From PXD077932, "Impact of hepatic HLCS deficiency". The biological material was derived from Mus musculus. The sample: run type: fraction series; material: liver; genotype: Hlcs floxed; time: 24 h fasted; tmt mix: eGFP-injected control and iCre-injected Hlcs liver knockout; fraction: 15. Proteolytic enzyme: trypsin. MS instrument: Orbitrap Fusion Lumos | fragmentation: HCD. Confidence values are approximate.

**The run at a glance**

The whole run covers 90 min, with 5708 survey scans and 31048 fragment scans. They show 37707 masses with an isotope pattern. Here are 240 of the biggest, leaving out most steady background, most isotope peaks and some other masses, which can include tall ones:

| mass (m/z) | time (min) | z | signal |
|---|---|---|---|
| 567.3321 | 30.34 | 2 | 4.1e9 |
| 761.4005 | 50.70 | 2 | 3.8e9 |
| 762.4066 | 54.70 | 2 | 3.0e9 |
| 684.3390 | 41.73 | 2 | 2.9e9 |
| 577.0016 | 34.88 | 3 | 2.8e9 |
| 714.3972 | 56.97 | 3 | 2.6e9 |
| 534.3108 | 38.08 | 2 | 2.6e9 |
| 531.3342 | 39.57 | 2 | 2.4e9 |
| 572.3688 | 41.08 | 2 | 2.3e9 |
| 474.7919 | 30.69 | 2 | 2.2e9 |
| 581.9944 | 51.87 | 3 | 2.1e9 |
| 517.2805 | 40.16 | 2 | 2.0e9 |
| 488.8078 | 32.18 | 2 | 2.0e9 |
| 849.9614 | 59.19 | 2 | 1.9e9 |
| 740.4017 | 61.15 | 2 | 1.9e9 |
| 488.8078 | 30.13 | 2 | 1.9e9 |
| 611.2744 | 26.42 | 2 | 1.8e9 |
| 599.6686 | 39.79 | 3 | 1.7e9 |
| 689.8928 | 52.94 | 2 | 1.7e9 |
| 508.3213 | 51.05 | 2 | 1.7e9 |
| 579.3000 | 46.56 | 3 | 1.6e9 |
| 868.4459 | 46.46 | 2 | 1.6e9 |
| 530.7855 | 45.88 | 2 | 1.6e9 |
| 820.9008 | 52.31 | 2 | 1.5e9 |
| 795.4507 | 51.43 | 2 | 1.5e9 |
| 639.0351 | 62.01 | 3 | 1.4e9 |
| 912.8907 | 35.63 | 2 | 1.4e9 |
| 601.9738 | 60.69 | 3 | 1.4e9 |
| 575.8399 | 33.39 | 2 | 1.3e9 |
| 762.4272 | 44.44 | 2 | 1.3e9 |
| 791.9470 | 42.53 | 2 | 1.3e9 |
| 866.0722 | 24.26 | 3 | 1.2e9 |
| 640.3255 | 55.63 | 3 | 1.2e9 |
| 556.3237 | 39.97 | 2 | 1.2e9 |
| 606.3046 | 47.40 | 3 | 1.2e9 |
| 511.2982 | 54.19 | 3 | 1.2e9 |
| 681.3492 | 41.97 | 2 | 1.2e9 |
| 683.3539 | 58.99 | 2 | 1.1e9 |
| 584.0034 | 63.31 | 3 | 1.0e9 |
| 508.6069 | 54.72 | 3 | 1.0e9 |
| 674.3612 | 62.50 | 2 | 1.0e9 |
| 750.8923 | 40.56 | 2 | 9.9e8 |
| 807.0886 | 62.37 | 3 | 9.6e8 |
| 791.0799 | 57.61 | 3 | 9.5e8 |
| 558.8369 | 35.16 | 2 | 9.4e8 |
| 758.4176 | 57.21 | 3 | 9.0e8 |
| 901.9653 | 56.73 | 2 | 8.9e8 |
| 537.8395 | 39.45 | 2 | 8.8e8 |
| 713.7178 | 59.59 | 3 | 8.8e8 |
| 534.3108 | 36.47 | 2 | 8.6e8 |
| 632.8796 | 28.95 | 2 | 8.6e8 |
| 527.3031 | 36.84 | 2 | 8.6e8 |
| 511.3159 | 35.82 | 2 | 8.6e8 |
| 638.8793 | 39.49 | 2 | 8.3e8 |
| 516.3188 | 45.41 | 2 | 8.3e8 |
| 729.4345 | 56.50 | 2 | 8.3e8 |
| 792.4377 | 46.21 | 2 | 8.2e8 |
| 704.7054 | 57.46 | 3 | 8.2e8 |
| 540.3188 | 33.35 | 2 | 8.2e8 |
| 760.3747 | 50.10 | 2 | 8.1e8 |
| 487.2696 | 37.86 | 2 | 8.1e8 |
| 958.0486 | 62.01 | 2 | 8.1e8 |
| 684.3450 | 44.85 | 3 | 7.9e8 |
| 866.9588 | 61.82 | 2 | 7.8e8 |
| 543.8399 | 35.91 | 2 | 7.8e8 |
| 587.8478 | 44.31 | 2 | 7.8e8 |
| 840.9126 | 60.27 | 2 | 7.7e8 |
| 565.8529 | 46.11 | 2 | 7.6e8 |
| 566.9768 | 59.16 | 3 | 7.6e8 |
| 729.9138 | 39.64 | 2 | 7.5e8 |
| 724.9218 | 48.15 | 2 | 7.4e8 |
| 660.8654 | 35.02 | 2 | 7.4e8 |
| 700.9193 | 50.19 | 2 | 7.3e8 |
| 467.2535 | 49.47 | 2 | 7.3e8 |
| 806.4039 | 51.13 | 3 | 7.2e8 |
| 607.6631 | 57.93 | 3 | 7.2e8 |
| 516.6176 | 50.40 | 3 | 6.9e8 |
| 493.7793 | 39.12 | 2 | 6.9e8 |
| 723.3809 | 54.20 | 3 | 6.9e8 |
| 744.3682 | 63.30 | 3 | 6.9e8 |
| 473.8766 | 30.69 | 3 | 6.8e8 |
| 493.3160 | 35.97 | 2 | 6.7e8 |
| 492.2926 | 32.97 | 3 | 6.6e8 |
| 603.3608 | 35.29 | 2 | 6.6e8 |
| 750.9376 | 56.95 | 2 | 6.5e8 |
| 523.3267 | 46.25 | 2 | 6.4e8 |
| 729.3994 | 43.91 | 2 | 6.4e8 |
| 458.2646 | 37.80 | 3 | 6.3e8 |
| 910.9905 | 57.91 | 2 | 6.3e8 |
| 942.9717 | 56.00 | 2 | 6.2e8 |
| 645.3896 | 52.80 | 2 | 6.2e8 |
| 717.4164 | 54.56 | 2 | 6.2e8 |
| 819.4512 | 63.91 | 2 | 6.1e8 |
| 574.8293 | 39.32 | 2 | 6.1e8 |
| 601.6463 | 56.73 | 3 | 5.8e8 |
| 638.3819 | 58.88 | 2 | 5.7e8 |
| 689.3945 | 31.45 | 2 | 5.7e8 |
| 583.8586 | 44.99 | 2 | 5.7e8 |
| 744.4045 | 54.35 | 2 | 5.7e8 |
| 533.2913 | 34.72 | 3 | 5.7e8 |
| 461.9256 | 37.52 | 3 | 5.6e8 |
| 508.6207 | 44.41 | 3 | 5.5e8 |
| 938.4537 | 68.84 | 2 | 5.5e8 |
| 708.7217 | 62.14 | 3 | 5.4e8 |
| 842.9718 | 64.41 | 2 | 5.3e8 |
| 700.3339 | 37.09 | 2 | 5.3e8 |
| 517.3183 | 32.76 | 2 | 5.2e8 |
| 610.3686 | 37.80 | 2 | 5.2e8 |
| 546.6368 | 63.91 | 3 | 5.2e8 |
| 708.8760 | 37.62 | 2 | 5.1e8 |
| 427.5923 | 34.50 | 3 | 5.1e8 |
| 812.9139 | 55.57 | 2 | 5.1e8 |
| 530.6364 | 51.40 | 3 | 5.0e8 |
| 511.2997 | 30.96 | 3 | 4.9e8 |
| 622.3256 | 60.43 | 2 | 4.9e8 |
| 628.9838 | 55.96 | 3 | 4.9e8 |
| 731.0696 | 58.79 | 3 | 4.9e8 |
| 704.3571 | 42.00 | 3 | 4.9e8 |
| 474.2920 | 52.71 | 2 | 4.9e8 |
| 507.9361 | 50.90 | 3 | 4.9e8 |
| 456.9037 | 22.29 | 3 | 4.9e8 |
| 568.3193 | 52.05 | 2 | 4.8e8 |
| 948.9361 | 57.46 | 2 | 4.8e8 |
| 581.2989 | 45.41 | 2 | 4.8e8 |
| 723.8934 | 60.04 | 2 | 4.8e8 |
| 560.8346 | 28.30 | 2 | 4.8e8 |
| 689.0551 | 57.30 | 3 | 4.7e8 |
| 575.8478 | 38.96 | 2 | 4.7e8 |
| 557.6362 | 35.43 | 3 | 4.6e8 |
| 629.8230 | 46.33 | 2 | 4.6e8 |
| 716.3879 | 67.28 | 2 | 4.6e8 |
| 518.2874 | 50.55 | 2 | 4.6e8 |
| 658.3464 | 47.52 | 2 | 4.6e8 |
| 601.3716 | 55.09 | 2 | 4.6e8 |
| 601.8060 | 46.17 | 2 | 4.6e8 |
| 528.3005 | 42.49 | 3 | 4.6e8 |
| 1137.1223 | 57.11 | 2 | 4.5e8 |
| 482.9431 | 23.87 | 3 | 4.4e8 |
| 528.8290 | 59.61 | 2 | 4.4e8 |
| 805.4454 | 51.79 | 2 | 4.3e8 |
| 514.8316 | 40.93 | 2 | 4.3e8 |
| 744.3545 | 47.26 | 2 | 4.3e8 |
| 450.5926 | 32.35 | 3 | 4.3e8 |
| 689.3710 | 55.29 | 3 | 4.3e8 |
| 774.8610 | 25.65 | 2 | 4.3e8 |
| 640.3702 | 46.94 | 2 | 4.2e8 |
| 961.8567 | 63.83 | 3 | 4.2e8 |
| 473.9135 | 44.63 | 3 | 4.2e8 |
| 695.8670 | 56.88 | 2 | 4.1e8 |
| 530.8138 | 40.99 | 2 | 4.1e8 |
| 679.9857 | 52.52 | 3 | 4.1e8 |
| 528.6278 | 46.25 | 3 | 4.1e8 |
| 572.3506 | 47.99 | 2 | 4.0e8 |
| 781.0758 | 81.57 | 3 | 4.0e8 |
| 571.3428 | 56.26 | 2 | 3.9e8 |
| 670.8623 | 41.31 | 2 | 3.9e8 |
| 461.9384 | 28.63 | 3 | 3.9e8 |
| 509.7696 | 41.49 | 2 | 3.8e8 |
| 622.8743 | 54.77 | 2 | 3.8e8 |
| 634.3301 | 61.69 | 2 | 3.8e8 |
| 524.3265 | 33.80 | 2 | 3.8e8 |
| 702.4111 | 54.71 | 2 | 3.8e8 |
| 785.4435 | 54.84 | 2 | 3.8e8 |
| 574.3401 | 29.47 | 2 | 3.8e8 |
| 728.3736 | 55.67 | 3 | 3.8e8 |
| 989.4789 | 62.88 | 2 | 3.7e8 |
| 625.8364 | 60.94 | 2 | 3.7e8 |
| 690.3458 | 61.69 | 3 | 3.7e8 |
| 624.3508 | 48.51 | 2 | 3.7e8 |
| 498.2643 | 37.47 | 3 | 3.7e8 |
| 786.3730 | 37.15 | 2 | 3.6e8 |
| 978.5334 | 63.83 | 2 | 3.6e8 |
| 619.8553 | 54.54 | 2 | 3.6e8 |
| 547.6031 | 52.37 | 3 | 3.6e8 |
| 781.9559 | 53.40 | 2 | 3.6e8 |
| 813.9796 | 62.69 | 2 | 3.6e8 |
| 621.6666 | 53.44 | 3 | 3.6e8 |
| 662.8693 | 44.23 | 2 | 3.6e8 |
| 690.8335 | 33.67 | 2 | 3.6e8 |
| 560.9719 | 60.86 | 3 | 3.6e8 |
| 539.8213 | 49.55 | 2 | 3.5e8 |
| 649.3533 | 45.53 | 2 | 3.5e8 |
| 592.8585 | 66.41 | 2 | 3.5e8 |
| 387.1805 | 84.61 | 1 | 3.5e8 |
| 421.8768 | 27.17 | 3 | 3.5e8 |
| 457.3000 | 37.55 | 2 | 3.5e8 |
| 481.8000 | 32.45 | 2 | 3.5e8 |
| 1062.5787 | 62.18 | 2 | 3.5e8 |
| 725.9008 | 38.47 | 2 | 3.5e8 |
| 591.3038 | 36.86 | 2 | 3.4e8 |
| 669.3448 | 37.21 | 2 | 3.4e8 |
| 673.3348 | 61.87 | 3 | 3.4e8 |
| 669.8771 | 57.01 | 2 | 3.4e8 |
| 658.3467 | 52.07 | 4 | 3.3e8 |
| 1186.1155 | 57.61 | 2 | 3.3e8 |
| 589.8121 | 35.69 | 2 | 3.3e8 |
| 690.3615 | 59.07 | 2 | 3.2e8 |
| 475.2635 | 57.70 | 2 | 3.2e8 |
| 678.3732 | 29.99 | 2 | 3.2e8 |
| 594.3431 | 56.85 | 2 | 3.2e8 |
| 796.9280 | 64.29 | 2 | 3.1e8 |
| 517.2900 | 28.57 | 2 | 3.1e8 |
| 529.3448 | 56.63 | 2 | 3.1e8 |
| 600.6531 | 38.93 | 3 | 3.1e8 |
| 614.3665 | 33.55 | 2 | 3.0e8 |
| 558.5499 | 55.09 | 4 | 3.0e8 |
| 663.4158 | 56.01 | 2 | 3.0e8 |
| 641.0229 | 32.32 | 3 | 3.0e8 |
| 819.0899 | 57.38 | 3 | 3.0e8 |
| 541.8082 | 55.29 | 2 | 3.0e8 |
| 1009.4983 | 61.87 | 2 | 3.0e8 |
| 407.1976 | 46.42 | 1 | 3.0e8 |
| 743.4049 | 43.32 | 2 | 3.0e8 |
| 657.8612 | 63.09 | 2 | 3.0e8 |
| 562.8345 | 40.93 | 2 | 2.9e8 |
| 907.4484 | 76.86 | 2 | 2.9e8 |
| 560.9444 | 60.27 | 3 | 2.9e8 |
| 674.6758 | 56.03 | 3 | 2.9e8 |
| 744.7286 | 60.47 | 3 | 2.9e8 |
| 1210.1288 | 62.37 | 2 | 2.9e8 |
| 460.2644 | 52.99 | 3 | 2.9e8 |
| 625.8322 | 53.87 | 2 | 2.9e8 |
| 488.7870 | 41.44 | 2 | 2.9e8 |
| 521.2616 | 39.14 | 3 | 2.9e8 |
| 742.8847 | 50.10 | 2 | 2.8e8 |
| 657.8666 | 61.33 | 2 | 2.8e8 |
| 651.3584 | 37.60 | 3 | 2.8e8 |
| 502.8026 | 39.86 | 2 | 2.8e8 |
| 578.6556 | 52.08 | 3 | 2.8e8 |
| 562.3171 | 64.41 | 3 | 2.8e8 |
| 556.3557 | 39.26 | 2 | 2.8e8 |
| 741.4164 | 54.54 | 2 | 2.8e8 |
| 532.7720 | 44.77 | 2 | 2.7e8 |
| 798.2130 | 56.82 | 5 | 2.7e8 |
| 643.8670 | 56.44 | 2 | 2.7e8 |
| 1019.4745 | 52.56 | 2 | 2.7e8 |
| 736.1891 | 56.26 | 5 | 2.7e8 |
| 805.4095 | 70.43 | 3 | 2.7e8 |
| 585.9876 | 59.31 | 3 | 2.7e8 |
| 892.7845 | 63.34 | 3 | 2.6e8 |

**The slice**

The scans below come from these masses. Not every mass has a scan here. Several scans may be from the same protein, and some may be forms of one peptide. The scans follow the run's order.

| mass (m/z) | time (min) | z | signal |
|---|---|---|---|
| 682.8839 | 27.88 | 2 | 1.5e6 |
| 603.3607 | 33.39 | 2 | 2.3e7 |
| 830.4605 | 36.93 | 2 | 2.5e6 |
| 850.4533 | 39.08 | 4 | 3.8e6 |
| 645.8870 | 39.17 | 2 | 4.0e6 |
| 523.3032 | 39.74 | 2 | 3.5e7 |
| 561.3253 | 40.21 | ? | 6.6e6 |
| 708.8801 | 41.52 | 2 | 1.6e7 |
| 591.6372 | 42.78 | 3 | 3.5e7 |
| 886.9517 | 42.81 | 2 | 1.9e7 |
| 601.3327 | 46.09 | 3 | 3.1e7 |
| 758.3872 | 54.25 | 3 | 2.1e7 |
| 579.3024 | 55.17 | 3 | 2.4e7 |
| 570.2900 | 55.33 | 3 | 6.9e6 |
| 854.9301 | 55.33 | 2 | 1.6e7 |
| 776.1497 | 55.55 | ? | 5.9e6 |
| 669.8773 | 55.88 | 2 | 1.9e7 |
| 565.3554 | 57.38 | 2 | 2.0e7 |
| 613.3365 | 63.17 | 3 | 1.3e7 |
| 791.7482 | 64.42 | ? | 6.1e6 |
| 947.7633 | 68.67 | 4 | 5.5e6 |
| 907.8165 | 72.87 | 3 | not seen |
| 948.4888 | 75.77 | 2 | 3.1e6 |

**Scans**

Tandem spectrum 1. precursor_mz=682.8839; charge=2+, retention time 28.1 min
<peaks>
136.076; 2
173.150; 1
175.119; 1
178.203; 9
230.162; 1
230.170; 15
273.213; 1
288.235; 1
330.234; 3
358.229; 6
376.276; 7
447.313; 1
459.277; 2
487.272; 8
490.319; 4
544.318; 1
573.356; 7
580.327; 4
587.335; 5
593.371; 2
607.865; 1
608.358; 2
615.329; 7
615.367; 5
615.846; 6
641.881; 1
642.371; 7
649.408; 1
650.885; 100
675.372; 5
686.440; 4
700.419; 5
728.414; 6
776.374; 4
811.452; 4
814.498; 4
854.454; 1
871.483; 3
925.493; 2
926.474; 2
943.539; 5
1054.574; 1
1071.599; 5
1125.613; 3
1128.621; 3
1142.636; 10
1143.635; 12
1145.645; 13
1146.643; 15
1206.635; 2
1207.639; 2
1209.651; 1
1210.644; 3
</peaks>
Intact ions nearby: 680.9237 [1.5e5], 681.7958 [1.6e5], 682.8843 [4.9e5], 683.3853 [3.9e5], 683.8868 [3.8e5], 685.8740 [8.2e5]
Shortlist:
- [+229.1629]-QEQLM[+15.9949]NK[+229.1629] (good)
Ions assigned: 230.170: tag ion, 330.234: a1, 358.229: b1, 376.276: y1, 459.277: a2, 487.272: b2, 490.319: y2, 573.356: y3-CH4SO, 587.335: a3, 615.329: b3, 650.885: parent-CH4SO++, 686.440: y4-CH4SO, 700.419: a4, 728.414: b4, 811.452: b5-CH4SO, 814.498: y5-CH4SO, 925.493: b6-CH4SO, 943.539: y6-CH4SO

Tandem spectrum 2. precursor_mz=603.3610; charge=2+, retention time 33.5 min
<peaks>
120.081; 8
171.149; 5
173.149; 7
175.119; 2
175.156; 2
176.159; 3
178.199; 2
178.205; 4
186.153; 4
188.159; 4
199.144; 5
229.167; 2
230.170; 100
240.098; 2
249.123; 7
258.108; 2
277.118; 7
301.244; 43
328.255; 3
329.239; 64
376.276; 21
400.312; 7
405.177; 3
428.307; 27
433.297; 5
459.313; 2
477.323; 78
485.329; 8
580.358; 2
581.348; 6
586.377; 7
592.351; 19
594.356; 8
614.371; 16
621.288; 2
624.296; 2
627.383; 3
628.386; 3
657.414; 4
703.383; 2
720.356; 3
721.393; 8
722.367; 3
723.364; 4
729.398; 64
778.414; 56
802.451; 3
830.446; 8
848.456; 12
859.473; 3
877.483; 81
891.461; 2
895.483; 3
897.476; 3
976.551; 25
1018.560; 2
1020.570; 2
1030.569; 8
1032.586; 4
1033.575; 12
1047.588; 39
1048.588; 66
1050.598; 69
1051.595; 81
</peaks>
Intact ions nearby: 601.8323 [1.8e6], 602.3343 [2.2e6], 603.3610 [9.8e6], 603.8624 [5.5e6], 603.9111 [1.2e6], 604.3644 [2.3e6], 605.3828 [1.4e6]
Shortlist:
- [+229.1629]-VVGEDTK[+229.1629] (firm)
Ions assigned: 230.170: tag ion, 301.244: a1, 329.239: b1, 376.276: y1, 400.312: a2, 428.307: b2, 459.313: y2-H2O, 477.323: y2, 485.329: b3, 586.377: a4, 592.351: y3, 594.356: parent-H2O++, 614.371: b4, 703.383: y4-H2O, 721.393: y4, 729.398: b5, 778.414: y5, 802.451: a6, 830.446: b6, 859.473: y6-H2O, 877.483: y6

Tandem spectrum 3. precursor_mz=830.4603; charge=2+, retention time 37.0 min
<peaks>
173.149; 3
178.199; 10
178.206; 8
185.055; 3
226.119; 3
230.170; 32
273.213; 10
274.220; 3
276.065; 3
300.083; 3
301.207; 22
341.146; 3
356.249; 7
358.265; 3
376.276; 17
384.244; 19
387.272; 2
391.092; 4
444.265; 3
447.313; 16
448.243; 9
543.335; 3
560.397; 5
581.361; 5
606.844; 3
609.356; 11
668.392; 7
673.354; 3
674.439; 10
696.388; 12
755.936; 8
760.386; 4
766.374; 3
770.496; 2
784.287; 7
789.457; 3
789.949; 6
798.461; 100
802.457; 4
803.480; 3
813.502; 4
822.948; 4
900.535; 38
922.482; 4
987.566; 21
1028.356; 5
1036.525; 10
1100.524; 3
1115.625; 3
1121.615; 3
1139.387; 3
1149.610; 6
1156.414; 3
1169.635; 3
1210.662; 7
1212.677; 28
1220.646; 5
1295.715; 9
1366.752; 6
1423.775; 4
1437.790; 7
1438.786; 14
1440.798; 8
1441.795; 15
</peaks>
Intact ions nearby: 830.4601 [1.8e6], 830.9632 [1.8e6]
Shortlist:
- [+229.1629]-AM[+15.9949]PQSPENIAK[+229.1629] (firm)
Ions assigned: 230.170: tag ion, 273.213: a1, 301.207: b1, 341.146: internal-PEN, 358.265: y1-H2O, 376.276: y1, 384.244: b2-CH4SO, 447.313: y2, 448.243: b2, 560.397: y3, 606.844: y9++, 609.356: b4-CH4SO, 673.354: b4, 674.439: y4, 696.388: b5-CH4SO, 760.386: b5, 798.461: parent-CH4SO++, 803.480: y5, 900.535: y6, 922.482: b7-CH4SO, 987.566: y7, 1036.525: b8-CH4SO, 1100.524: b8, 1115.625: y8, 1149.610: b9-CH4SO, 1212.677: y9, 1220.646: b10-CH4SO, 1295.715: y10-CH4SO

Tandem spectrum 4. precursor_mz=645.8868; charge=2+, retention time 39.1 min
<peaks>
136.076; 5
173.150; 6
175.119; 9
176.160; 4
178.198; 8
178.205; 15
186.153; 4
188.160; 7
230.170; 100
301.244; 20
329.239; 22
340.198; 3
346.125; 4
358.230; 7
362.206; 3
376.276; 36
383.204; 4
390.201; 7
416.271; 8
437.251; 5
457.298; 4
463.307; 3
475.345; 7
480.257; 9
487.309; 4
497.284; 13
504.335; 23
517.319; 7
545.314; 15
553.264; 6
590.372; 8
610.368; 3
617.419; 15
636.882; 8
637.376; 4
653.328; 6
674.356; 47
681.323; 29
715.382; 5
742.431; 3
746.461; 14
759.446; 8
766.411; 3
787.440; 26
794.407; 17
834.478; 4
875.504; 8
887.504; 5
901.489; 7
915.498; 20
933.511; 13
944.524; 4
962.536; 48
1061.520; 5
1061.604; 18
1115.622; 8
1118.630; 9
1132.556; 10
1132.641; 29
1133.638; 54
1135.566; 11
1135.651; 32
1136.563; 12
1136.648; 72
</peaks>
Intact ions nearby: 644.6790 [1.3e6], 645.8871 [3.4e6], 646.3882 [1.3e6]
Shortlist:
- [+229.1629]-VSEEIQK[+229.1629] (firm)
Ions assigned: 230.170: tag ion, 301.244: a1, 329.239: b1, 346.125: internal-SEE, 376.276: y1, 416.271: b2, 487.309: y2-NH3, 504.335: y2, 517.319: a3, 545.314: b3, 617.419: y3, 636.882: parent-H2O++, 637.376: parent-NH3++, 674.356: b4, 746.461: y4, 759.446: a5, 787.440: b5, 875.504: y5, 887.504: a6, 915.498: b6, 944.524: y6-H2O, 962.536: y6

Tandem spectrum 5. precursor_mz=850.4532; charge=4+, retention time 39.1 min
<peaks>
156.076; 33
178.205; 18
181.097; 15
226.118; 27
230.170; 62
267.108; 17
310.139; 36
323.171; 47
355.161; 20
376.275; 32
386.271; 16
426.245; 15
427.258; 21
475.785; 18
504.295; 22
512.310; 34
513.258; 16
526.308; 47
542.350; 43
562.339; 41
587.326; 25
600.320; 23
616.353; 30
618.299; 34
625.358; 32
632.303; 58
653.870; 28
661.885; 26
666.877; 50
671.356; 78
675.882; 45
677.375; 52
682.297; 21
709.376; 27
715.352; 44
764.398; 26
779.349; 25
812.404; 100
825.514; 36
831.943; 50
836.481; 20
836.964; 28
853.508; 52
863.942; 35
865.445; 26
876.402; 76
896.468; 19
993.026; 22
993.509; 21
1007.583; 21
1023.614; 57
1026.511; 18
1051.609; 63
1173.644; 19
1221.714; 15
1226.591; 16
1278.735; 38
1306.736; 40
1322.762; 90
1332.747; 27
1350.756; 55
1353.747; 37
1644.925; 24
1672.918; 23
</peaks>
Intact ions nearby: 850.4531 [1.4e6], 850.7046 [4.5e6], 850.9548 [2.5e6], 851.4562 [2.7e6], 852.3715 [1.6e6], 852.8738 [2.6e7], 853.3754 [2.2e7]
Shortlist:
- [+229.1629]-RPTTPAPTPTTPPQPPDPSK[+229.1629]PPPGPM[+15.9949]QH (good)
Ions assigned: 156.076: y1, 230.170: tag ion, 267.108: y2-NH3, 310.139: internal-PPD, 323.171: internal-PPQ, 386.271: b1, 427.258: b6++, 475.785: b7++, 526.308: b8++, 542.350: internal-PSK[+229.1629], 616.353: b10-H2O++, 618.299: y6-CH4SO, 625.358: b10++, 632.303: internal-PPQPPD, 666.877: b11-H2O++, 675.882: b11++, 677.375: y11-CH4SO++, 682.297: y6, 709.376: y11++, 715.352: y7-CH4SO, 779.349: y7, 812.404: y8-CH4SO, 825.514: a6, 831.943: y14-CH4SO++, 836.481: b6-NH3, 836.964: b14++, 853.508: b6, 863.942: y14++, 876.402: y8, 1023.614: a8, 1051.609: b8, 1322.762: a11, 1332.747: b11-H2O, 1350.756: b11, 1353.747: y11-CH4SO, 1644.925: a14, 1672.918: b14

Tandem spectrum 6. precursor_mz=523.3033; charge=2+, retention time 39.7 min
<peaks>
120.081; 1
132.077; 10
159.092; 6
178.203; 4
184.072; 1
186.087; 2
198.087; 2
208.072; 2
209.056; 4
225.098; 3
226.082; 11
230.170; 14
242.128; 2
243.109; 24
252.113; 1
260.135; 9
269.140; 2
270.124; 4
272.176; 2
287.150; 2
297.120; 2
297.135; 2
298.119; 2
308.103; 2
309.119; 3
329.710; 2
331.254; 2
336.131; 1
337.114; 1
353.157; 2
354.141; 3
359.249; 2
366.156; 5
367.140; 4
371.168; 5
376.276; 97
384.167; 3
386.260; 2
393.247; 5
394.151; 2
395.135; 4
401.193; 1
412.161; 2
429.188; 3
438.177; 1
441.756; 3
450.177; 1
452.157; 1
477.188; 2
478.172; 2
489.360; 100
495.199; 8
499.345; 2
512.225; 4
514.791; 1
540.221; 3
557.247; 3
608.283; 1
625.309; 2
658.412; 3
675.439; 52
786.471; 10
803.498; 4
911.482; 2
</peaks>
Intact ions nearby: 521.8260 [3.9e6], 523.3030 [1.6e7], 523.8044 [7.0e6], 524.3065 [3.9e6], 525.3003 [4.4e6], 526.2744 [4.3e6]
Shortlist:
- GANQWIK[+229.1629] (good)
Ions assigned: 159.092: immonium W, 186.087: internal-AN, 225.098: b3-H2O, 226.082: b3-NH3, 230.170: tag ion, 243.109: b3, 353.157: b4-H2O, 354.141: b4-NH3, 359.249: y1-NH3, 371.168: b4, 376.276: y1, 429.188: internal-NQW, 489.360: y2, 514.791: parent-NH3++, 540.221: b5-NH3, 557.247: b5, 658.412: y3-NH3, 675.439: y3, 786.471: y4-NH3, 803.498: y4

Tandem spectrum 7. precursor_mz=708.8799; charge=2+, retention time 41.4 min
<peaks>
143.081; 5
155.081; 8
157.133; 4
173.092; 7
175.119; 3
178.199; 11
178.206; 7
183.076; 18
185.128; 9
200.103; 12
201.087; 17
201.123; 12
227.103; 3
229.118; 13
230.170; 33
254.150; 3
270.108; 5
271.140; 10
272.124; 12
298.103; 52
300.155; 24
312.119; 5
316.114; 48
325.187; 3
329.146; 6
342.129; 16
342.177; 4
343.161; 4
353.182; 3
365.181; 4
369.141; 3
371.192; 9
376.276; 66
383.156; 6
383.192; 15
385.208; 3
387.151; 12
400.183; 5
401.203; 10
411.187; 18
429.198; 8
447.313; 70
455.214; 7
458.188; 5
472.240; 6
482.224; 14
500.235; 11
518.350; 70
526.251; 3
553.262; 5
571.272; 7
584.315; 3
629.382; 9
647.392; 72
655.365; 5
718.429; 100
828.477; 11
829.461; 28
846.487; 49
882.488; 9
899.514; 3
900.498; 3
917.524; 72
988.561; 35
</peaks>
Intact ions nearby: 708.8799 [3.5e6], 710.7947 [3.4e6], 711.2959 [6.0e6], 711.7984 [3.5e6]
Shortlist:
- EADLAAQAEAAK[+229.1629] (firm)
Ions assigned: 143.081: internal-AA, 157.133: internal-LA-CO, 173.092: a2, 183.076: b2-H2O, 185.128: internal-LA, 200.103: internal-AQ, 201.087: b2, 201.123: internal-DL-CO, 229.118: internal-DL, 230.170: tag ion, 271.140: internal-AAQ, 272.124: internal-AEA, 298.103: b3-H2O, 300.155: internal-ADL, 316.114: b3, 329.146: internal-QAE, 342.177: internal-AAQA, 343.161: internal-AEAA, 371.192: internal-ADLA, 376.276: y1, 400.183: internal-AQAE, 401.203: a4, 411.187: b4-H2O, 429.198: b4, 447.313: y2, 472.240: a5, 482.224: b5-H2O, 500.235: b5, 518.350: y3, 553.262: b6-H2O, 571.272: b6, 629.382: y4-H2O, 647.392: y4, 718.429: y5, 828.477: y6-H2O, 829.461: y6-NH3, 846.487: y6, 899.514: y7-H2O, 900.498: y7-NH3, 917.524: y7, 988.561: y8

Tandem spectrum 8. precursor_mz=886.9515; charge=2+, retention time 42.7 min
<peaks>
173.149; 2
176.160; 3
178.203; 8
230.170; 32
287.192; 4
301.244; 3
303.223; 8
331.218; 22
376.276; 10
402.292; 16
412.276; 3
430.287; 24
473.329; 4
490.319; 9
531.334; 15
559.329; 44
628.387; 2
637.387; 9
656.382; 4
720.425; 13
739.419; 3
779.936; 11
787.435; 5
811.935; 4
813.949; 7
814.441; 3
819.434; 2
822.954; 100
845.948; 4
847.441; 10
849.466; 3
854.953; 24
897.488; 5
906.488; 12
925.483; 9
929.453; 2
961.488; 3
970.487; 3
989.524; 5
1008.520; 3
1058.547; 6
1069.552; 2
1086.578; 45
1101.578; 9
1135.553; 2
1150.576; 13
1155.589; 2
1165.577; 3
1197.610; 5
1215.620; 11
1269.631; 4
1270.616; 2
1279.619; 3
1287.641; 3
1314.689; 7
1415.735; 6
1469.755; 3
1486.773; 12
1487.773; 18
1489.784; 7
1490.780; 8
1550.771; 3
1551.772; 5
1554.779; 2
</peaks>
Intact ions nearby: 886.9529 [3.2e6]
Shortlist:
- [+229.1629]-TVEPM[+15.9949]GEM[+15.9949]FNK[+229.1629] (firm)
Ions assigned: 230.170: tag ion, 303.223: a1, 331.218: b1, 376.276: y1, 402.292: a2, 412.276: b2-H2O, 430.287: b2, 490.319: y2, 531.334: a3, 559.329: b3, 628.387: a4, 637.387: y3, 656.382: b4, 720.425: y4-CH4SO, 739.419: b5-CH4SO, 849.466: y5-CH4SO, 854.953: parent-CH4SO++, 906.488: y6-CH4SO, 925.483: b7-CH4SO, 970.487: y6, 1150.576: y8-CH4SO, 1279.619: y9-CH4SO

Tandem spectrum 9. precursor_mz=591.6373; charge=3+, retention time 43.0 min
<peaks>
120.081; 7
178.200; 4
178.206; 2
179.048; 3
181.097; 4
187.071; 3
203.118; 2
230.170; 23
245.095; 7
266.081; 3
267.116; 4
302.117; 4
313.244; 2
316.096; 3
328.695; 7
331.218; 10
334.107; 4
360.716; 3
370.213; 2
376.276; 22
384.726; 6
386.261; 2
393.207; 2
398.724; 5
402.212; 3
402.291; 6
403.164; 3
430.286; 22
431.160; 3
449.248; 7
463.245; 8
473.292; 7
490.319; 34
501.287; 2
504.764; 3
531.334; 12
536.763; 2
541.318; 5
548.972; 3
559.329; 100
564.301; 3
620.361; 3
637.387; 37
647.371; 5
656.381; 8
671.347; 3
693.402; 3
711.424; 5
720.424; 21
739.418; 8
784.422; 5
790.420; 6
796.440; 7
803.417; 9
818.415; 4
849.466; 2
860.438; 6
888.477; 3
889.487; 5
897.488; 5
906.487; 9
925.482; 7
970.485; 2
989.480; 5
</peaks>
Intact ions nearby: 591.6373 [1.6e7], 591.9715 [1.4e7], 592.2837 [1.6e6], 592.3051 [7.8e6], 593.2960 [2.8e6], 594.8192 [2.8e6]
Same neutral mass as scan 8, in a different charge state and at about the same time. Recurring here: scan 8's b1, b2, b3, b4, y1, y2, y3 and y6.
Shortlist:
- [+229.1629]-TVEPM[+15.9949]GEM[+15.9949]FNK[+229.1629] (firm)
Ions assigned: 120.081: immonium F, 187.071: internal-GE, 230.170: tag ion, 245.095: internal-PM[+15.9949], 302.117: internal-PM[+15.9949]G, 316.096: internal-M[+15.9949]GE-H2O, 331.218: b1, 334.107: internal-M[+15.9949]GE, 376.276: y1, 402.291: a2, 430.286: b2, 431.160: internal-EPM[+15.9949]G, 473.292: y2-NH3, 490.319: y2, 531.334: a3, 541.318: b3-H2O, 559.329: b3, 620.361: y3-NH3, 637.387: y3, 656.381: b4, 720.424: y4-CH4SO, 739.418: b5-CH4SO, 784.422: y4, 796.440: b6-CH4SO, 803.417: b5, 849.466: y5-CH4SO, 860.438: b6, 906.487: y6-CH4SO, 925.482: b7-CH4SO, 970.485: y6, 989.480: b7

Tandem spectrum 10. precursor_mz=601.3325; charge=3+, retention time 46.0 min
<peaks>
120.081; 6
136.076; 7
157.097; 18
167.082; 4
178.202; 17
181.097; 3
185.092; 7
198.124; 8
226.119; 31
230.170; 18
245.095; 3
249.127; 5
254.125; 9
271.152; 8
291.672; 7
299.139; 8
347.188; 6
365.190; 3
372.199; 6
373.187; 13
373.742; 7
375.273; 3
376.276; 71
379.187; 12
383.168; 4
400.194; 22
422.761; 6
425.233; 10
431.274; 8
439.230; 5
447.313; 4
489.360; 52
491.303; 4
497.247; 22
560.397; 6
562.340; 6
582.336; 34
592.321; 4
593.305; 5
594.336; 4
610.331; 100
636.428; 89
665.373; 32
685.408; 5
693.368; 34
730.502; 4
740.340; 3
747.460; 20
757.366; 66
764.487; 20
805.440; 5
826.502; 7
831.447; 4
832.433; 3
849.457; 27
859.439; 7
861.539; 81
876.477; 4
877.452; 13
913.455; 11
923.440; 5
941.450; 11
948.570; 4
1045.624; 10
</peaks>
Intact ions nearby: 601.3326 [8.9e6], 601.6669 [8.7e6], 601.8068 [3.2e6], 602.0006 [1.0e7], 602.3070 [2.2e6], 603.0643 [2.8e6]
Shortlist:
- NREPLM[+15.9949]PSPQFIK[+229.1629] (firm)
Ions assigned: 120.081: immonium F, 157.097: internal-PS-CO, 167.082: internal-PS-H2O, 185.092: internal-PS, 198.124: internal-PQ-CO, 226.119: internal-PQ, 230.170: tag ion, 245.095: internal-M[+15.9949]P, 249.127: b4++, 254.125: b2-NH3, 271.152: b2, 372.199: a3, 373.187: internal-PQF, 376.276: y1, 379.187: b6++, 383.168: b3-NH3, 400.194: b3, 422.761: y5-NH3++, 431.274: y5++, 489.360: y2, 497.247: b4, 582.336: a5, 592.321: b5-H2O, 593.305: b5-NH3, 610.331: b5, 636.428: y3, 693.368: b6-CH4SO, 740.340: b6-NH3, 747.460: y4-NH3, 757.366: b6, 764.487: y4, 861.539: y5, 877.452: b8-CH4SO, 913.455: a8, 923.440: b8-H2O, 941.450: b8, 948.570: y6, 1045.624: y7

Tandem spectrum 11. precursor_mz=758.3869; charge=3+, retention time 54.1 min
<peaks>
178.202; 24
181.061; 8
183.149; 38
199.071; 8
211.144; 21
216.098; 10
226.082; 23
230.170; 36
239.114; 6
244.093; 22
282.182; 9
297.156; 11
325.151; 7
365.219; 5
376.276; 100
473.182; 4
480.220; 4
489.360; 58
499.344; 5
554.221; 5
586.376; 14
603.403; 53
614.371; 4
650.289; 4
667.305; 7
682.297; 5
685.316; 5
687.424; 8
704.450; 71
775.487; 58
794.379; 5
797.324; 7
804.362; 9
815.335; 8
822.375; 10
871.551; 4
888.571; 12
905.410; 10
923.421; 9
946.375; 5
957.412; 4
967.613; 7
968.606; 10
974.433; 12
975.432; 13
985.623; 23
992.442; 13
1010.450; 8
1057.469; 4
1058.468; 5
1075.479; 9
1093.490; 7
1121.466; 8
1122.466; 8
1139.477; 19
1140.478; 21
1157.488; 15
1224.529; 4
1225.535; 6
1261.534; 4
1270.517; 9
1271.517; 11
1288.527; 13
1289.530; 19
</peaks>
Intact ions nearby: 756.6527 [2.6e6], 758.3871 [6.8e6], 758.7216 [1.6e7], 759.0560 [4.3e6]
Shortlist:
- ENVDNLHTSM[+15.9949]MPLATNLK[+229.1629] (firm)
Ions assigned: 183.149: internal-PL-CO, 211.144: internal-PL, 216.098: a2, 226.082: b2-H2O, 230.170: tag ion, 239.114: internal-HT, 244.093: b2, 282.182: internal-PLA, 325.151: b3-H2O, 376.276: y1, 473.182: internal-HTSM[+15.9949], 480.220: internal-DNLH, 489.360: y2, 554.221: b5-H2O, 586.376: y3-NH3, 603.403: y3, 667.305: b6-H2O, 685.316: b6, 687.424: y4-NH3, 704.450: y4, 775.487: y5, 794.379: a7, 804.362: b7-H2O, 822.375: b7, 871.551: y6-NH3, 888.571: y6, 905.410: b8-H2O, 923.421: b8, 967.613: y7-H2O, 968.606: y7-NH3, 985.623: y7, 992.442: b9-H2O, 1010.450: b9, 1093.490: b10-CH4SO, 1139.477: b10-H2O, 1140.478: b10-H2O 13C, 1157.488: b10, 1224.529: b11-CH4SO, 1225.535: b11-CH4SO 13C, 1270.517: b11-H2O, 1271.517: b11-H2O 13C, 1288.527: b11, 1289.530: b11 13C

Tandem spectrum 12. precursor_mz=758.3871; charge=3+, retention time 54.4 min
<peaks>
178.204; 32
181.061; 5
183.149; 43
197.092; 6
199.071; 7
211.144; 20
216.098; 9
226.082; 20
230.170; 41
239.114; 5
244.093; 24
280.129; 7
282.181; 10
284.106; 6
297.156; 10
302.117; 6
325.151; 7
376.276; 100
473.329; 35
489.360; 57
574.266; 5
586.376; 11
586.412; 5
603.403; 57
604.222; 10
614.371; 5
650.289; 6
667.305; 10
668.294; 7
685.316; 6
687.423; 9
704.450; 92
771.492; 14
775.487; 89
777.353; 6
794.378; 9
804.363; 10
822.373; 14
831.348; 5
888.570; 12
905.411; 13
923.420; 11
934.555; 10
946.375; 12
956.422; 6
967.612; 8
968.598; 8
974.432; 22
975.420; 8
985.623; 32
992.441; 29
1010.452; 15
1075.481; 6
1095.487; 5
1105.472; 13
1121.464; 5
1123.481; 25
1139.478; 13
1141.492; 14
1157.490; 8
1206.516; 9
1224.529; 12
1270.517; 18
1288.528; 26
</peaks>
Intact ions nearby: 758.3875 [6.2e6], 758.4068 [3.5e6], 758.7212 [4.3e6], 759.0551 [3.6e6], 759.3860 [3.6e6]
Same precursor as scan 11 and at about the same time. A modification may sit on another residue here, which would move the fragments between the two sites. The peaks in common include that scan's b11, y1, y2, y3, y4, y5, y6 and y7.
Shortlist:
- ENVDNLHTSMM[+15.9949]PLATNLK[+229.1629] (fair)
- ENVDNLHTSM[+15.9949]MPLATNLK[+229.1629] (speculative)
Ions assigned for the first candidate: 183.149: internal-PL-CO, 211.144: internal-PL, 216.098: a2, 226.082: b2-H2O, 230.170: tag ion, 239.114: internal-HT, 244.093: b2, 282.181: internal-PLA, 325.151: b3-H2O, 376.276: y1, 489.360: y2, 586.376: y3-NH3, 603.403: y3, 667.305: b6-H2O, 668.294: b6-NH3, 685.316: b6, 687.423: y4-NH3, 704.450: y4, 775.487: y5, 794.378: a7, 804.363: b7-H2O, 822.373: b7, 888.570: y6, 905.411: b8-H2O, 923.420: b8, 967.612: y7-H2O, 968.598: y7-NH3, 985.623: y7, 992.441: b9-H2O, 1010.452: b9, 1123.481: b10-H2O, 1141.492: b10, 1224.529: b11-CH4SO, 1270.517: b11-H2O, 1288.528: b11

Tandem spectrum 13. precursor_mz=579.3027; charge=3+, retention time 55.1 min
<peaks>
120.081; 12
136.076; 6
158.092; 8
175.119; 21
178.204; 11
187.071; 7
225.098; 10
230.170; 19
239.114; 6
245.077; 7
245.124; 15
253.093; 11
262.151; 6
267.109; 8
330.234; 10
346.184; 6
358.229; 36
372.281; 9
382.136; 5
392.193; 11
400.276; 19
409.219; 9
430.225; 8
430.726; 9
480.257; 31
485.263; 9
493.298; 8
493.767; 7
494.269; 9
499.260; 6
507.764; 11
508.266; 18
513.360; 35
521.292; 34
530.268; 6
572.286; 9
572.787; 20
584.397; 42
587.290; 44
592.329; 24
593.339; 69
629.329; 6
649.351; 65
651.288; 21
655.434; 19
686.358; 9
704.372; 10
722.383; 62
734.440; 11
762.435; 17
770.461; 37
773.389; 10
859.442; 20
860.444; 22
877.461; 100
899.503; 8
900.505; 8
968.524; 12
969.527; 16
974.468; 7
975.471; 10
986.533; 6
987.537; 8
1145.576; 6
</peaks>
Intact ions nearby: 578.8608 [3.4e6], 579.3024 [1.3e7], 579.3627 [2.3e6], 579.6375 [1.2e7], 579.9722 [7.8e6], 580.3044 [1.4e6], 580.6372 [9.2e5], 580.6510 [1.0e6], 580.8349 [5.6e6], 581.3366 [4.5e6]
Shortlist:
- [+229.1629]-QYAGLDHELAFSR (firm)
Ions assigned: 120.081: immonium F, 136.076: immonium Y, 158.092: y1-NH3, 175.119: y1, 225.098: internal-DH-CO, 230.170: tag ion, 239.114: internal-HE-CO, 245.124: y2-NH3, 253.093: internal-DH, 262.151: y2, 267.109: internal-HE, 330.234: a1, 358.229: b1, 382.136: internal-DHE, 392.193: y3-NH3, 409.219: y3, 430.225: y7++, 480.257: y4, 493.298: a2, 507.764: b7++, 521.292: b2, 572.286: b8++, 572.787: y10++, 592.329: b3, 593.339: y5, 649.351: b4, 704.372: y6-H2O, 722.383: y6, 734.440: a5, 762.435: b5, 859.442: y7, 860.444: y7 13C, 877.461: b6, 974.468: y8
Likely also present: [+229.1629]-GILAADESVGTM[+15.9949]GNR (3+, m/z 579.30): 346.184: y3, 400.276: b2, 513.360: b3, 584.397: b4, 651.288: y6, 655.434: b5, 770.461: b6, 899.503: b7, 986.533: b8

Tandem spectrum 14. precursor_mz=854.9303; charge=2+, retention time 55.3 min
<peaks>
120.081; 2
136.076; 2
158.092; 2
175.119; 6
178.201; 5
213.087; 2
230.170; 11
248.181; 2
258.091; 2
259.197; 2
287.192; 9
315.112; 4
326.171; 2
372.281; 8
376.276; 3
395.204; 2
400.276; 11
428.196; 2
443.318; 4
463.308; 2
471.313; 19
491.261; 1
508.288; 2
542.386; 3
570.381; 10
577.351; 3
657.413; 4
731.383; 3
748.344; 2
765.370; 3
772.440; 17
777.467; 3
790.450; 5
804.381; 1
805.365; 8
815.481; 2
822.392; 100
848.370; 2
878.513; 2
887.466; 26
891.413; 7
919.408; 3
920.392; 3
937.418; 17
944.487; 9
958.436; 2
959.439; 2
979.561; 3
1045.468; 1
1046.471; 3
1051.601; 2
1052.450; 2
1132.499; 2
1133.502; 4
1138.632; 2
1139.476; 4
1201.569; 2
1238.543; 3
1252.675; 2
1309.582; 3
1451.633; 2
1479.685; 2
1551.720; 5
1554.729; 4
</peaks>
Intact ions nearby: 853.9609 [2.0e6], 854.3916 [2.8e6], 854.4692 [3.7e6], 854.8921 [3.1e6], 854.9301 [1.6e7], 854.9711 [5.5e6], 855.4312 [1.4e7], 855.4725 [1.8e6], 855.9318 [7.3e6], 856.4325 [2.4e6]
Shortlist:
- [+229.1629]-GLAVSDN[+0.9840]GPC[+57.0215]LGYR (firm)
Ions assigned: 136.076: immonium Y, 158.092: y1-NH3, 175.119: y1, 230.170: tag ion, 258.091: internal-PC[+57.0215], 259.197: a1, 287.192: b1, 315.112: internal-GPC[+57.0215], 372.281: a2, 395.204: y3, 400.276: b2, 428.196: internal-GPC[+57.0215]L, 443.318: a3, 471.313: b3, 491.261: y4-NH3, 508.288: y4, 542.386: a4, 570.381: b4, 657.413: b5, 748.344: y6-NH3, 765.370: y6, 772.440: b6, 805.365: y7-NH3, 822.392: y7, 887.466: b7, 920.392: y8-NH3, 937.418: y8, 944.487: b8, 1052.450: y9, 1139.476: y10, 1201.569: b10, 1238.543: y11, 1309.582: y12

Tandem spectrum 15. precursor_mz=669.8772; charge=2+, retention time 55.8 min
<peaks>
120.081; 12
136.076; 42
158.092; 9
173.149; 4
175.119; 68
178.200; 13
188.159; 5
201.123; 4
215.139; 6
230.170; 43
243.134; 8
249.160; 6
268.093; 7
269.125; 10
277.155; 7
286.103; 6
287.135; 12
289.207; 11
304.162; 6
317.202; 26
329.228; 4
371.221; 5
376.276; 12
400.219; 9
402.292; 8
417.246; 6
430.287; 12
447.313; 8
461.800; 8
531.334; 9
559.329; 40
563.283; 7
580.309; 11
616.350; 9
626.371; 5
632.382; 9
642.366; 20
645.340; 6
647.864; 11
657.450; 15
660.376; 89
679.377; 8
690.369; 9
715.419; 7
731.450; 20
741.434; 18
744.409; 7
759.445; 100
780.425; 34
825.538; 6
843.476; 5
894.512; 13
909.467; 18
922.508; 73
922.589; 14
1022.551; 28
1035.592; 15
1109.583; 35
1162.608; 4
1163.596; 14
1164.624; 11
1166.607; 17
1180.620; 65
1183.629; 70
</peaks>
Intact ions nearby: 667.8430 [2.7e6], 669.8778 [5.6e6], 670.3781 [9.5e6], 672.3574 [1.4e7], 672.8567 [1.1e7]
Shortlist:
- [+229.1629]-SLETVYLER (firm)
Ions assigned: 136.076: immonium Y, 158.092: y1-NH3, 175.119: y1, 201.123: internal-TV, 215.139: internal-LE-CO, 230.170: tag ion, 243.134: internal-LE, 249.160: internal-YL-CO, 277.155: internal-YL, 287.135: y2-NH3, 289.207: a1, 304.162: y2, 317.202: b1, 400.219: y3-NH3, 402.292: a2, 417.246: y3, 430.287: b2, 531.334: a3, 559.329: b3, 563.283: y4-NH3, 580.309: y4, 632.382: a4, 642.366: b4-H2O, 660.376: b4, 679.377: y5, 731.450: a5, 741.434: b5-H2O, 759.445: b5, 780.425: y6, 894.512: a6, 909.467: y7, 922.508: b6, 1022.551: y8, 1035.592: b7, 1164.624: b8

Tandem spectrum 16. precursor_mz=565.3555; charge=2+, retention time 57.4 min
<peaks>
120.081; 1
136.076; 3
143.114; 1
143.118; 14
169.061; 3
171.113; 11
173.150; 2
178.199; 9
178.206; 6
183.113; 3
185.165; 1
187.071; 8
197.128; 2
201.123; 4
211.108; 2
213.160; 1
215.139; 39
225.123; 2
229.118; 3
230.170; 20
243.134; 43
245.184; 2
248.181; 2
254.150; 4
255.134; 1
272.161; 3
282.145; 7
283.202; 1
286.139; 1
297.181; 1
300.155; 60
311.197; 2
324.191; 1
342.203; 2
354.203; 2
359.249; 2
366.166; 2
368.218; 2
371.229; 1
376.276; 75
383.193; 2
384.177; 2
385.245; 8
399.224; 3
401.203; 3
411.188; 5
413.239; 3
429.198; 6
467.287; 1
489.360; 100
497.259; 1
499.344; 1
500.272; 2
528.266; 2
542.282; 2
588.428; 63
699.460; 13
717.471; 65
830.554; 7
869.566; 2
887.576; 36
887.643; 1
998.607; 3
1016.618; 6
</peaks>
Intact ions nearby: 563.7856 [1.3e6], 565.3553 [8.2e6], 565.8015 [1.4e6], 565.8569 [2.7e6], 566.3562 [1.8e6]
Shortlist:
- IEGLEVLK[+229.1629] (firm)
Ions assigned: 143.118: internal-GL-CO, 169.061: internal-EG-H2O, 171.113: internal-GL, 185.165: internal-VL-CO, 187.071: internal-EG, 201.123: internal-EV-CO, 211.108: internal-EV-H2O, 213.160: internal-VL, 215.139: a2, 225.123: b2-H2O, 229.118: internal-EV, 230.170: tag ion, 243.134: b2, 272.161: a3, 282.145: b3-H2O, 300.155: b3, 324.191: internal-LEV-H2O, 342.203: internal-LEV, 359.249: y1-NH3, 376.276: y1, 385.245: a4, 399.224: internal-GLEV, 413.239: b4, 429.198: internal-EGLE, 489.360: y2, 542.282: b5, 588.428: y3, 699.460: y4-H2O, 717.471: y4, 830.554: y5, 869.566: y6-H2O, 887.576: y6, 998.607: y7-H2O, 1016.618: y7

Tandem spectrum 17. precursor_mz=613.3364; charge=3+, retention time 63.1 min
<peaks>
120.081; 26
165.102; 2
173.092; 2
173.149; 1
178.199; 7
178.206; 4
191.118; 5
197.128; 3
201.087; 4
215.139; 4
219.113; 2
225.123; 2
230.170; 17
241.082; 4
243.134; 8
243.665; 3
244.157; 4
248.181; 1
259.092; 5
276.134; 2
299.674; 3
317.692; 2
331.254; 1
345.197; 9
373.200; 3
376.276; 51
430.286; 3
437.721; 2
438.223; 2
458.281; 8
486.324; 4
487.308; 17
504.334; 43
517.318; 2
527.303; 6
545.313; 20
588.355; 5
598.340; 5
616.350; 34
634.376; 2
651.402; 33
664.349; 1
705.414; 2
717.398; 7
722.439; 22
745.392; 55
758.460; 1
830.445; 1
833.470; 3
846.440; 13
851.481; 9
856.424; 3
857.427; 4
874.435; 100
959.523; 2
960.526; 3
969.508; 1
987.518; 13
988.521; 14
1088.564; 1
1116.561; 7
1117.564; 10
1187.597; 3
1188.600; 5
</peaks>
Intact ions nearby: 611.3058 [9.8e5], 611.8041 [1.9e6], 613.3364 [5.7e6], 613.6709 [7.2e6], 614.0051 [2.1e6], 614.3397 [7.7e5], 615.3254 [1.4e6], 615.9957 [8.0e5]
Shortlist:
- [+229.1629]-DLSAEELEAFQK[+229.1629] (firm)
Ions assigned: 120.081: immonium F, 173.092: internal-AE-CO, 191.118: internal-AF-CO, 201.087: internal-AE, 215.139: internal-EL-CO, 219.113: internal-AF, 225.123: internal-EL-H2O, 230.170: tag ion, 241.082: internal-EE-H2O, 243.134: internal-EL, 244.157: y2-NH3++, 259.092: internal-EE, 276.134: internal-FQ, 317.692: y3-NH3++, 345.197: b1, 376.276: y1, 430.286: a2, 458.281: b2, 486.324: y2-H2O, 487.308: y2-NH3, 504.334: y2, 517.318: a3, 527.303: b3-H2O, 545.313: b3, 588.355: a4, 598.340: b4-H2O, 616.350: b4, 634.376: y3-NH3, 651.402: y3, 705.414: y4-NH3, 717.398: a5, 722.439: y4, 745.392: b5, 833.470: y5-H2O, 846.440: a6, 851.481: y5, 856.424: b6-H2O, 874.435: b6, 959.523: a7, 960.526: a7 13C, 969.508: b7-H2O, 987.518: b7, 988.521: b7 13C, 1088.564: a8, 1116.561: b8, 1187.597: b9

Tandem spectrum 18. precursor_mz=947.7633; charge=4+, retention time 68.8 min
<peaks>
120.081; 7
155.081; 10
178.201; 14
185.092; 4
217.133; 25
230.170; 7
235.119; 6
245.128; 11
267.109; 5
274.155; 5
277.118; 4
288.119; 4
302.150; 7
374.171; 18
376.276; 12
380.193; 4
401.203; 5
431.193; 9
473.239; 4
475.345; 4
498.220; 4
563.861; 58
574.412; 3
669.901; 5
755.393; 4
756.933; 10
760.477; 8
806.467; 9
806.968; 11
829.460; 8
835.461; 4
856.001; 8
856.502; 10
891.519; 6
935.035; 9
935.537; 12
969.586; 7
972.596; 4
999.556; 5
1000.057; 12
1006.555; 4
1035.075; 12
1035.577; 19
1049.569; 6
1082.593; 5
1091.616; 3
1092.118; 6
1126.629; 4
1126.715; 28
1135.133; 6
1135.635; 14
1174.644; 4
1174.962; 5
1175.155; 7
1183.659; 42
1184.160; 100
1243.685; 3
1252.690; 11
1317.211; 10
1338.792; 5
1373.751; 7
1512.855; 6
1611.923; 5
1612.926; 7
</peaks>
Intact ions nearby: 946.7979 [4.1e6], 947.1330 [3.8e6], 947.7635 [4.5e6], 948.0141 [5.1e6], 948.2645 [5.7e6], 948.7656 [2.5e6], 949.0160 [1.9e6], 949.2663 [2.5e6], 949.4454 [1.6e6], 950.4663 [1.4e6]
Shortlist:
- IGPFEVESALIEHPSIAESAVVSSPDPIRGEVVK[+229.1629] (good)
Ions assigned: 120.081: immonium F, 155.081: internal-GP, 185.092: internal-PS, 217.133: internal-PF-CO, 230.170: tag ion, 235.119: internal-HP, 245.128: internal-PF, 267.109: internal-EH, 277.118: internal-FE, 288.119: internal-ESA, 302.150: internal-GPF, 374.171: internal-PFE, 376.276: y1, 380.193: internal-IEH, 401.203: internal-ESAL, 431.193: internal-GPFE, 473.239: internal-PFEV, 475.345: y2, 563.861: y8++, 574.412: y3, 669.901: y10++, 756.933: y12++, 760.477: y5, 806.467: y13++, 806.968: y13++ 13C, 856.001: y14++, 856.502: y14++ 13C, 891.519: y15++, 935.035: y16++, 935.537: y16++ 13C, 999.556: y17++, 1000.057: y17++ 13C, 1035.075: y18++, 1035.577: y18++ 13C, 1091.616: y19++, 1092.118: y19++ 13C, 1126.629: y20-NH3++, 1126.715: y8, 1135.133: y20++, 1135.635: y20++ 13C, 1174.644: y21-H2O++, 1175.155: y21-NH3++, 1183.659: y21++, 1184.160: y21++ 13C, 1243.685: y22-NH3++, 1338.792: y10, 1512.855: y12, 1611.923: y13, 1612.926: y13 13C

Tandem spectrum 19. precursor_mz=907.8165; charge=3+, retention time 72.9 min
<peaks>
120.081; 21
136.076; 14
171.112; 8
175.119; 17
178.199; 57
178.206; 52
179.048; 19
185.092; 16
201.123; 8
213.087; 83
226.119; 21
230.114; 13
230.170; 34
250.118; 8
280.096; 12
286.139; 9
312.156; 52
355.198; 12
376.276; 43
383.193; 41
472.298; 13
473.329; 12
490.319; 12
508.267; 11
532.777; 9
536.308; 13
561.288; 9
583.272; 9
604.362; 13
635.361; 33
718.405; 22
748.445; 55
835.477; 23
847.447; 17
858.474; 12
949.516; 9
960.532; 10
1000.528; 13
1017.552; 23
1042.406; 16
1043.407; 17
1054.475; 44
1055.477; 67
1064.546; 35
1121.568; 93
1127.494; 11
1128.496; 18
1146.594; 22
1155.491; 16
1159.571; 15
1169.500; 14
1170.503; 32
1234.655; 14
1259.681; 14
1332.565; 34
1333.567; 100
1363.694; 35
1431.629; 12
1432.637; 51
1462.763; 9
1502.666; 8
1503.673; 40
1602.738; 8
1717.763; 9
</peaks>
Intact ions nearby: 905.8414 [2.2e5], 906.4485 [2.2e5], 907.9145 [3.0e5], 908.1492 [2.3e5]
Shortlist:
- [+229.1629]-ELYLSNN[+0.9840]GIEVIEGLENNNK[+229.1629] (firm)
Ions assigned: 136.076: immonium Y, 230.170: tag ion, 286.139: internal-N[+0.9840]GI, 376.276: y1, 472.298: b2, 490.319: y2, 604.362: y3, 635.361: b3, 718.405: y4, 748.445: b4, 835.477: b5, 847.447: y5, 949.516: b6, 960.532: y6, 1000.528: y7-NH3, 1017.552: y7, 1064.546: b7, 1121.568: b8, 1146.594: y8, 1234.655: b9, 1259.681: y9, 1363.694: b10, 1462.763: b11

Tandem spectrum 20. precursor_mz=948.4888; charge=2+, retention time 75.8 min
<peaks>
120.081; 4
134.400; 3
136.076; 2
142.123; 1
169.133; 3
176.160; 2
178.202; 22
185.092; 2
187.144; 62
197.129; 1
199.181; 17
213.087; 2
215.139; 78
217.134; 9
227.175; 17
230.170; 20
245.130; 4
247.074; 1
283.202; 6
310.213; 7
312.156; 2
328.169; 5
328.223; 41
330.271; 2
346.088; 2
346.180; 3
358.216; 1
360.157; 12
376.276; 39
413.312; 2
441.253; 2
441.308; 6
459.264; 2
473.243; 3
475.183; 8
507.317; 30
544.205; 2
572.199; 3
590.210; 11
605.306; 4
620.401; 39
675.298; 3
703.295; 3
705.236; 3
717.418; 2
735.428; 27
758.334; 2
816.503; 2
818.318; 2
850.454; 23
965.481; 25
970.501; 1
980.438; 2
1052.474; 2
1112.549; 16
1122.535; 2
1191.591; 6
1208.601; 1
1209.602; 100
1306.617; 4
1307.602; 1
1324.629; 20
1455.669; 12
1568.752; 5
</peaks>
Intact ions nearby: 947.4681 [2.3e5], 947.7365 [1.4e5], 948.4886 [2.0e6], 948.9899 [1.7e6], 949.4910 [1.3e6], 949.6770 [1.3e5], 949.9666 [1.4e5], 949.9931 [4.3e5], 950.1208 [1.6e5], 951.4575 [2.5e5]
Shortlist:
- TIILMDPFDDDLMK[+229.1629] (firm)
Ions assigned: 120.081: immonium F, 185.092: internal-DP-CO, 187.144: a2, 197.129: b2-H2O, 199.181: internal-II-CO, 213.087: internal-DP, 215.139: b2, 227.175: internal-II, 230.170: tag ion, 245.130: internal-LM, 247.074: internal-MD, 310.213: b3-H2O, 328.223: b3, 346.088: internal-DDD, 358.216: internal-ILM, 360.157: internal-LMD, 376.276: y1, 413.312: a4, 441.308: b4, 473.243: internal-ILMD, 475.183: internal-DPFD, 507.317: y2, 590.210: internal-PFDDD, 605.306: y8++, 620.401: y3, 703.295: internal-PFDDDL, 717.418: y4-H2O, 735.428: y4, 850.454: y5, 965.481: y6, 1112.549: y7, 1191.591: y8-H2O, 1209.602: y8, 1306.617: y9-H2O, 1307.602: y9-NH3, 1324.629: y9, 1455.669: y10, 1568.752: y11

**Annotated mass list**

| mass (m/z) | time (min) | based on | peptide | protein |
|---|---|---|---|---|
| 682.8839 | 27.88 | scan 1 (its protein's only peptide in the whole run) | [+229.1629]-QEQLM[+15.9949]NK[+229.1629] | Mrps15 (rests on one peptide) |
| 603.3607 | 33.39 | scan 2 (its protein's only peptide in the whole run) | [+229.1629]-VVGEDTK[+229.1629] | Apoa5 (rests on one peptide) |
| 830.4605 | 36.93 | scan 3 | [+229.1629]-AM[+15.9949]PQSPENIAK[+229.1629] | Vps13c |
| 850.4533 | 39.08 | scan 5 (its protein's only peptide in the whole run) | [+229.1629]-RPTTPAPTPTTPPQPPDPSK[+229.1629]PPPGPM[+15.9949]QH | Ppp1r11 (rests on one peptide) |
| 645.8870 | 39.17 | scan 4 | [+229.1629]-VSEEIQK[+229.1629] | Vps13c |
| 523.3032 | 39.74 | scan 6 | GANQWIK[+229.1629] | Pdha1 |
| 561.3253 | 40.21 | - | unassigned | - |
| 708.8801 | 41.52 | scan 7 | EADLAAQAEAAK[+229.1629] | Mrpl11 |
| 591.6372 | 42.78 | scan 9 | [+229.1629]-TVEPM[+15.9949]GEM[+15.9949]FNK[+229.1629] | Apoa4 |
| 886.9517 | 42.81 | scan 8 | [+229.1629]-TVEPM[+15.9949]GEM[+15.9949]FNK[+229.1629] | Apoa4 |
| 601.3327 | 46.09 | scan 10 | NREPLM[+15.9949]PSPQFIK[+229.1629] | Tomm70 |
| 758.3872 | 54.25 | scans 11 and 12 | ENVDNLHTSM[+15.9949]MPLATNLK[+229.1629] | Apoa4 |
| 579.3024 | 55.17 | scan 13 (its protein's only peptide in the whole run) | [+229.1629]-QYAGLDHELAFSR | Sigmar1 (rests on one peptide) |
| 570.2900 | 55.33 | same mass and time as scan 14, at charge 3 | [+229.1629]-GLAVSDN[+0.9840]GPC[+57.0215]LGYR | Acsl5 |
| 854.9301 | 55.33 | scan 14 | [+229.1629]-GLAVSDN[+0.9840]GPC[+57.0215]LGYR | Acsl5 |
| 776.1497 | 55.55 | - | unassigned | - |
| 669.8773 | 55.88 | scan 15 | [+229.1629]-SLETVYLER | Ppp1r7 |
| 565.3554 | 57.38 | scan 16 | IEGLEVLK[+229.1629] | Ppp1r7 |
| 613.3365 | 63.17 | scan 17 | [+229.1629]-DLSAEELEAFQK[+229.1629] | Mrpl11 |
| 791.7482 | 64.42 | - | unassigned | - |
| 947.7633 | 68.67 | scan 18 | IGPFEVESALIEHPSIAESAVVSSPDPIRGEVVK[+229.1629] | Acsm3 |
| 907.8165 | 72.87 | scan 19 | [+229.1629]-ELYLSNN[+0.9840]GIEVIEGLENNNK[+229.1629] | Ppp1r7 |
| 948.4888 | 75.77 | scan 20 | TIILMDPFDDDLMK[+229.1629] | Acsl5 |

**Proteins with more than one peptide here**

- Scans 3 and 4: 2 peptides of Intermembrane lipid transfer protein VPS13C (Vps13c, Q8BX70). These scans cover residues 421-427 and 2062-2072 of its 3748 residues.
- Scans 7 and 17: 2 peptides of Large ribosomal subunit protein uL11m (Mrpl11, Q9CQF0). These scans cover residues 158-169 and 180-191 of its 192 residues.
- Scans 8, 9, 11 and 12: 2 peptides of Apolipoprotein A-IV (Apoa4, P06728). These scans cover residues 170-187 and 306-316 of its 395 residues.
- Scans 14 and 20: 2 peptides of Long-chain-fatty-acid--CoA ligase 5 (Acsl5, Q8JZR0). These scans cover residues 84-97 and 208-221 of its 683 residues.
- Scans 15, 16 and 19: 3 peptides of Protein phosphatase 1 regulatory subunit 7 (Ppp1r7, Q3UM45). These scans cover residues 92-99, 257-276 and 323-331 of its 361 residues.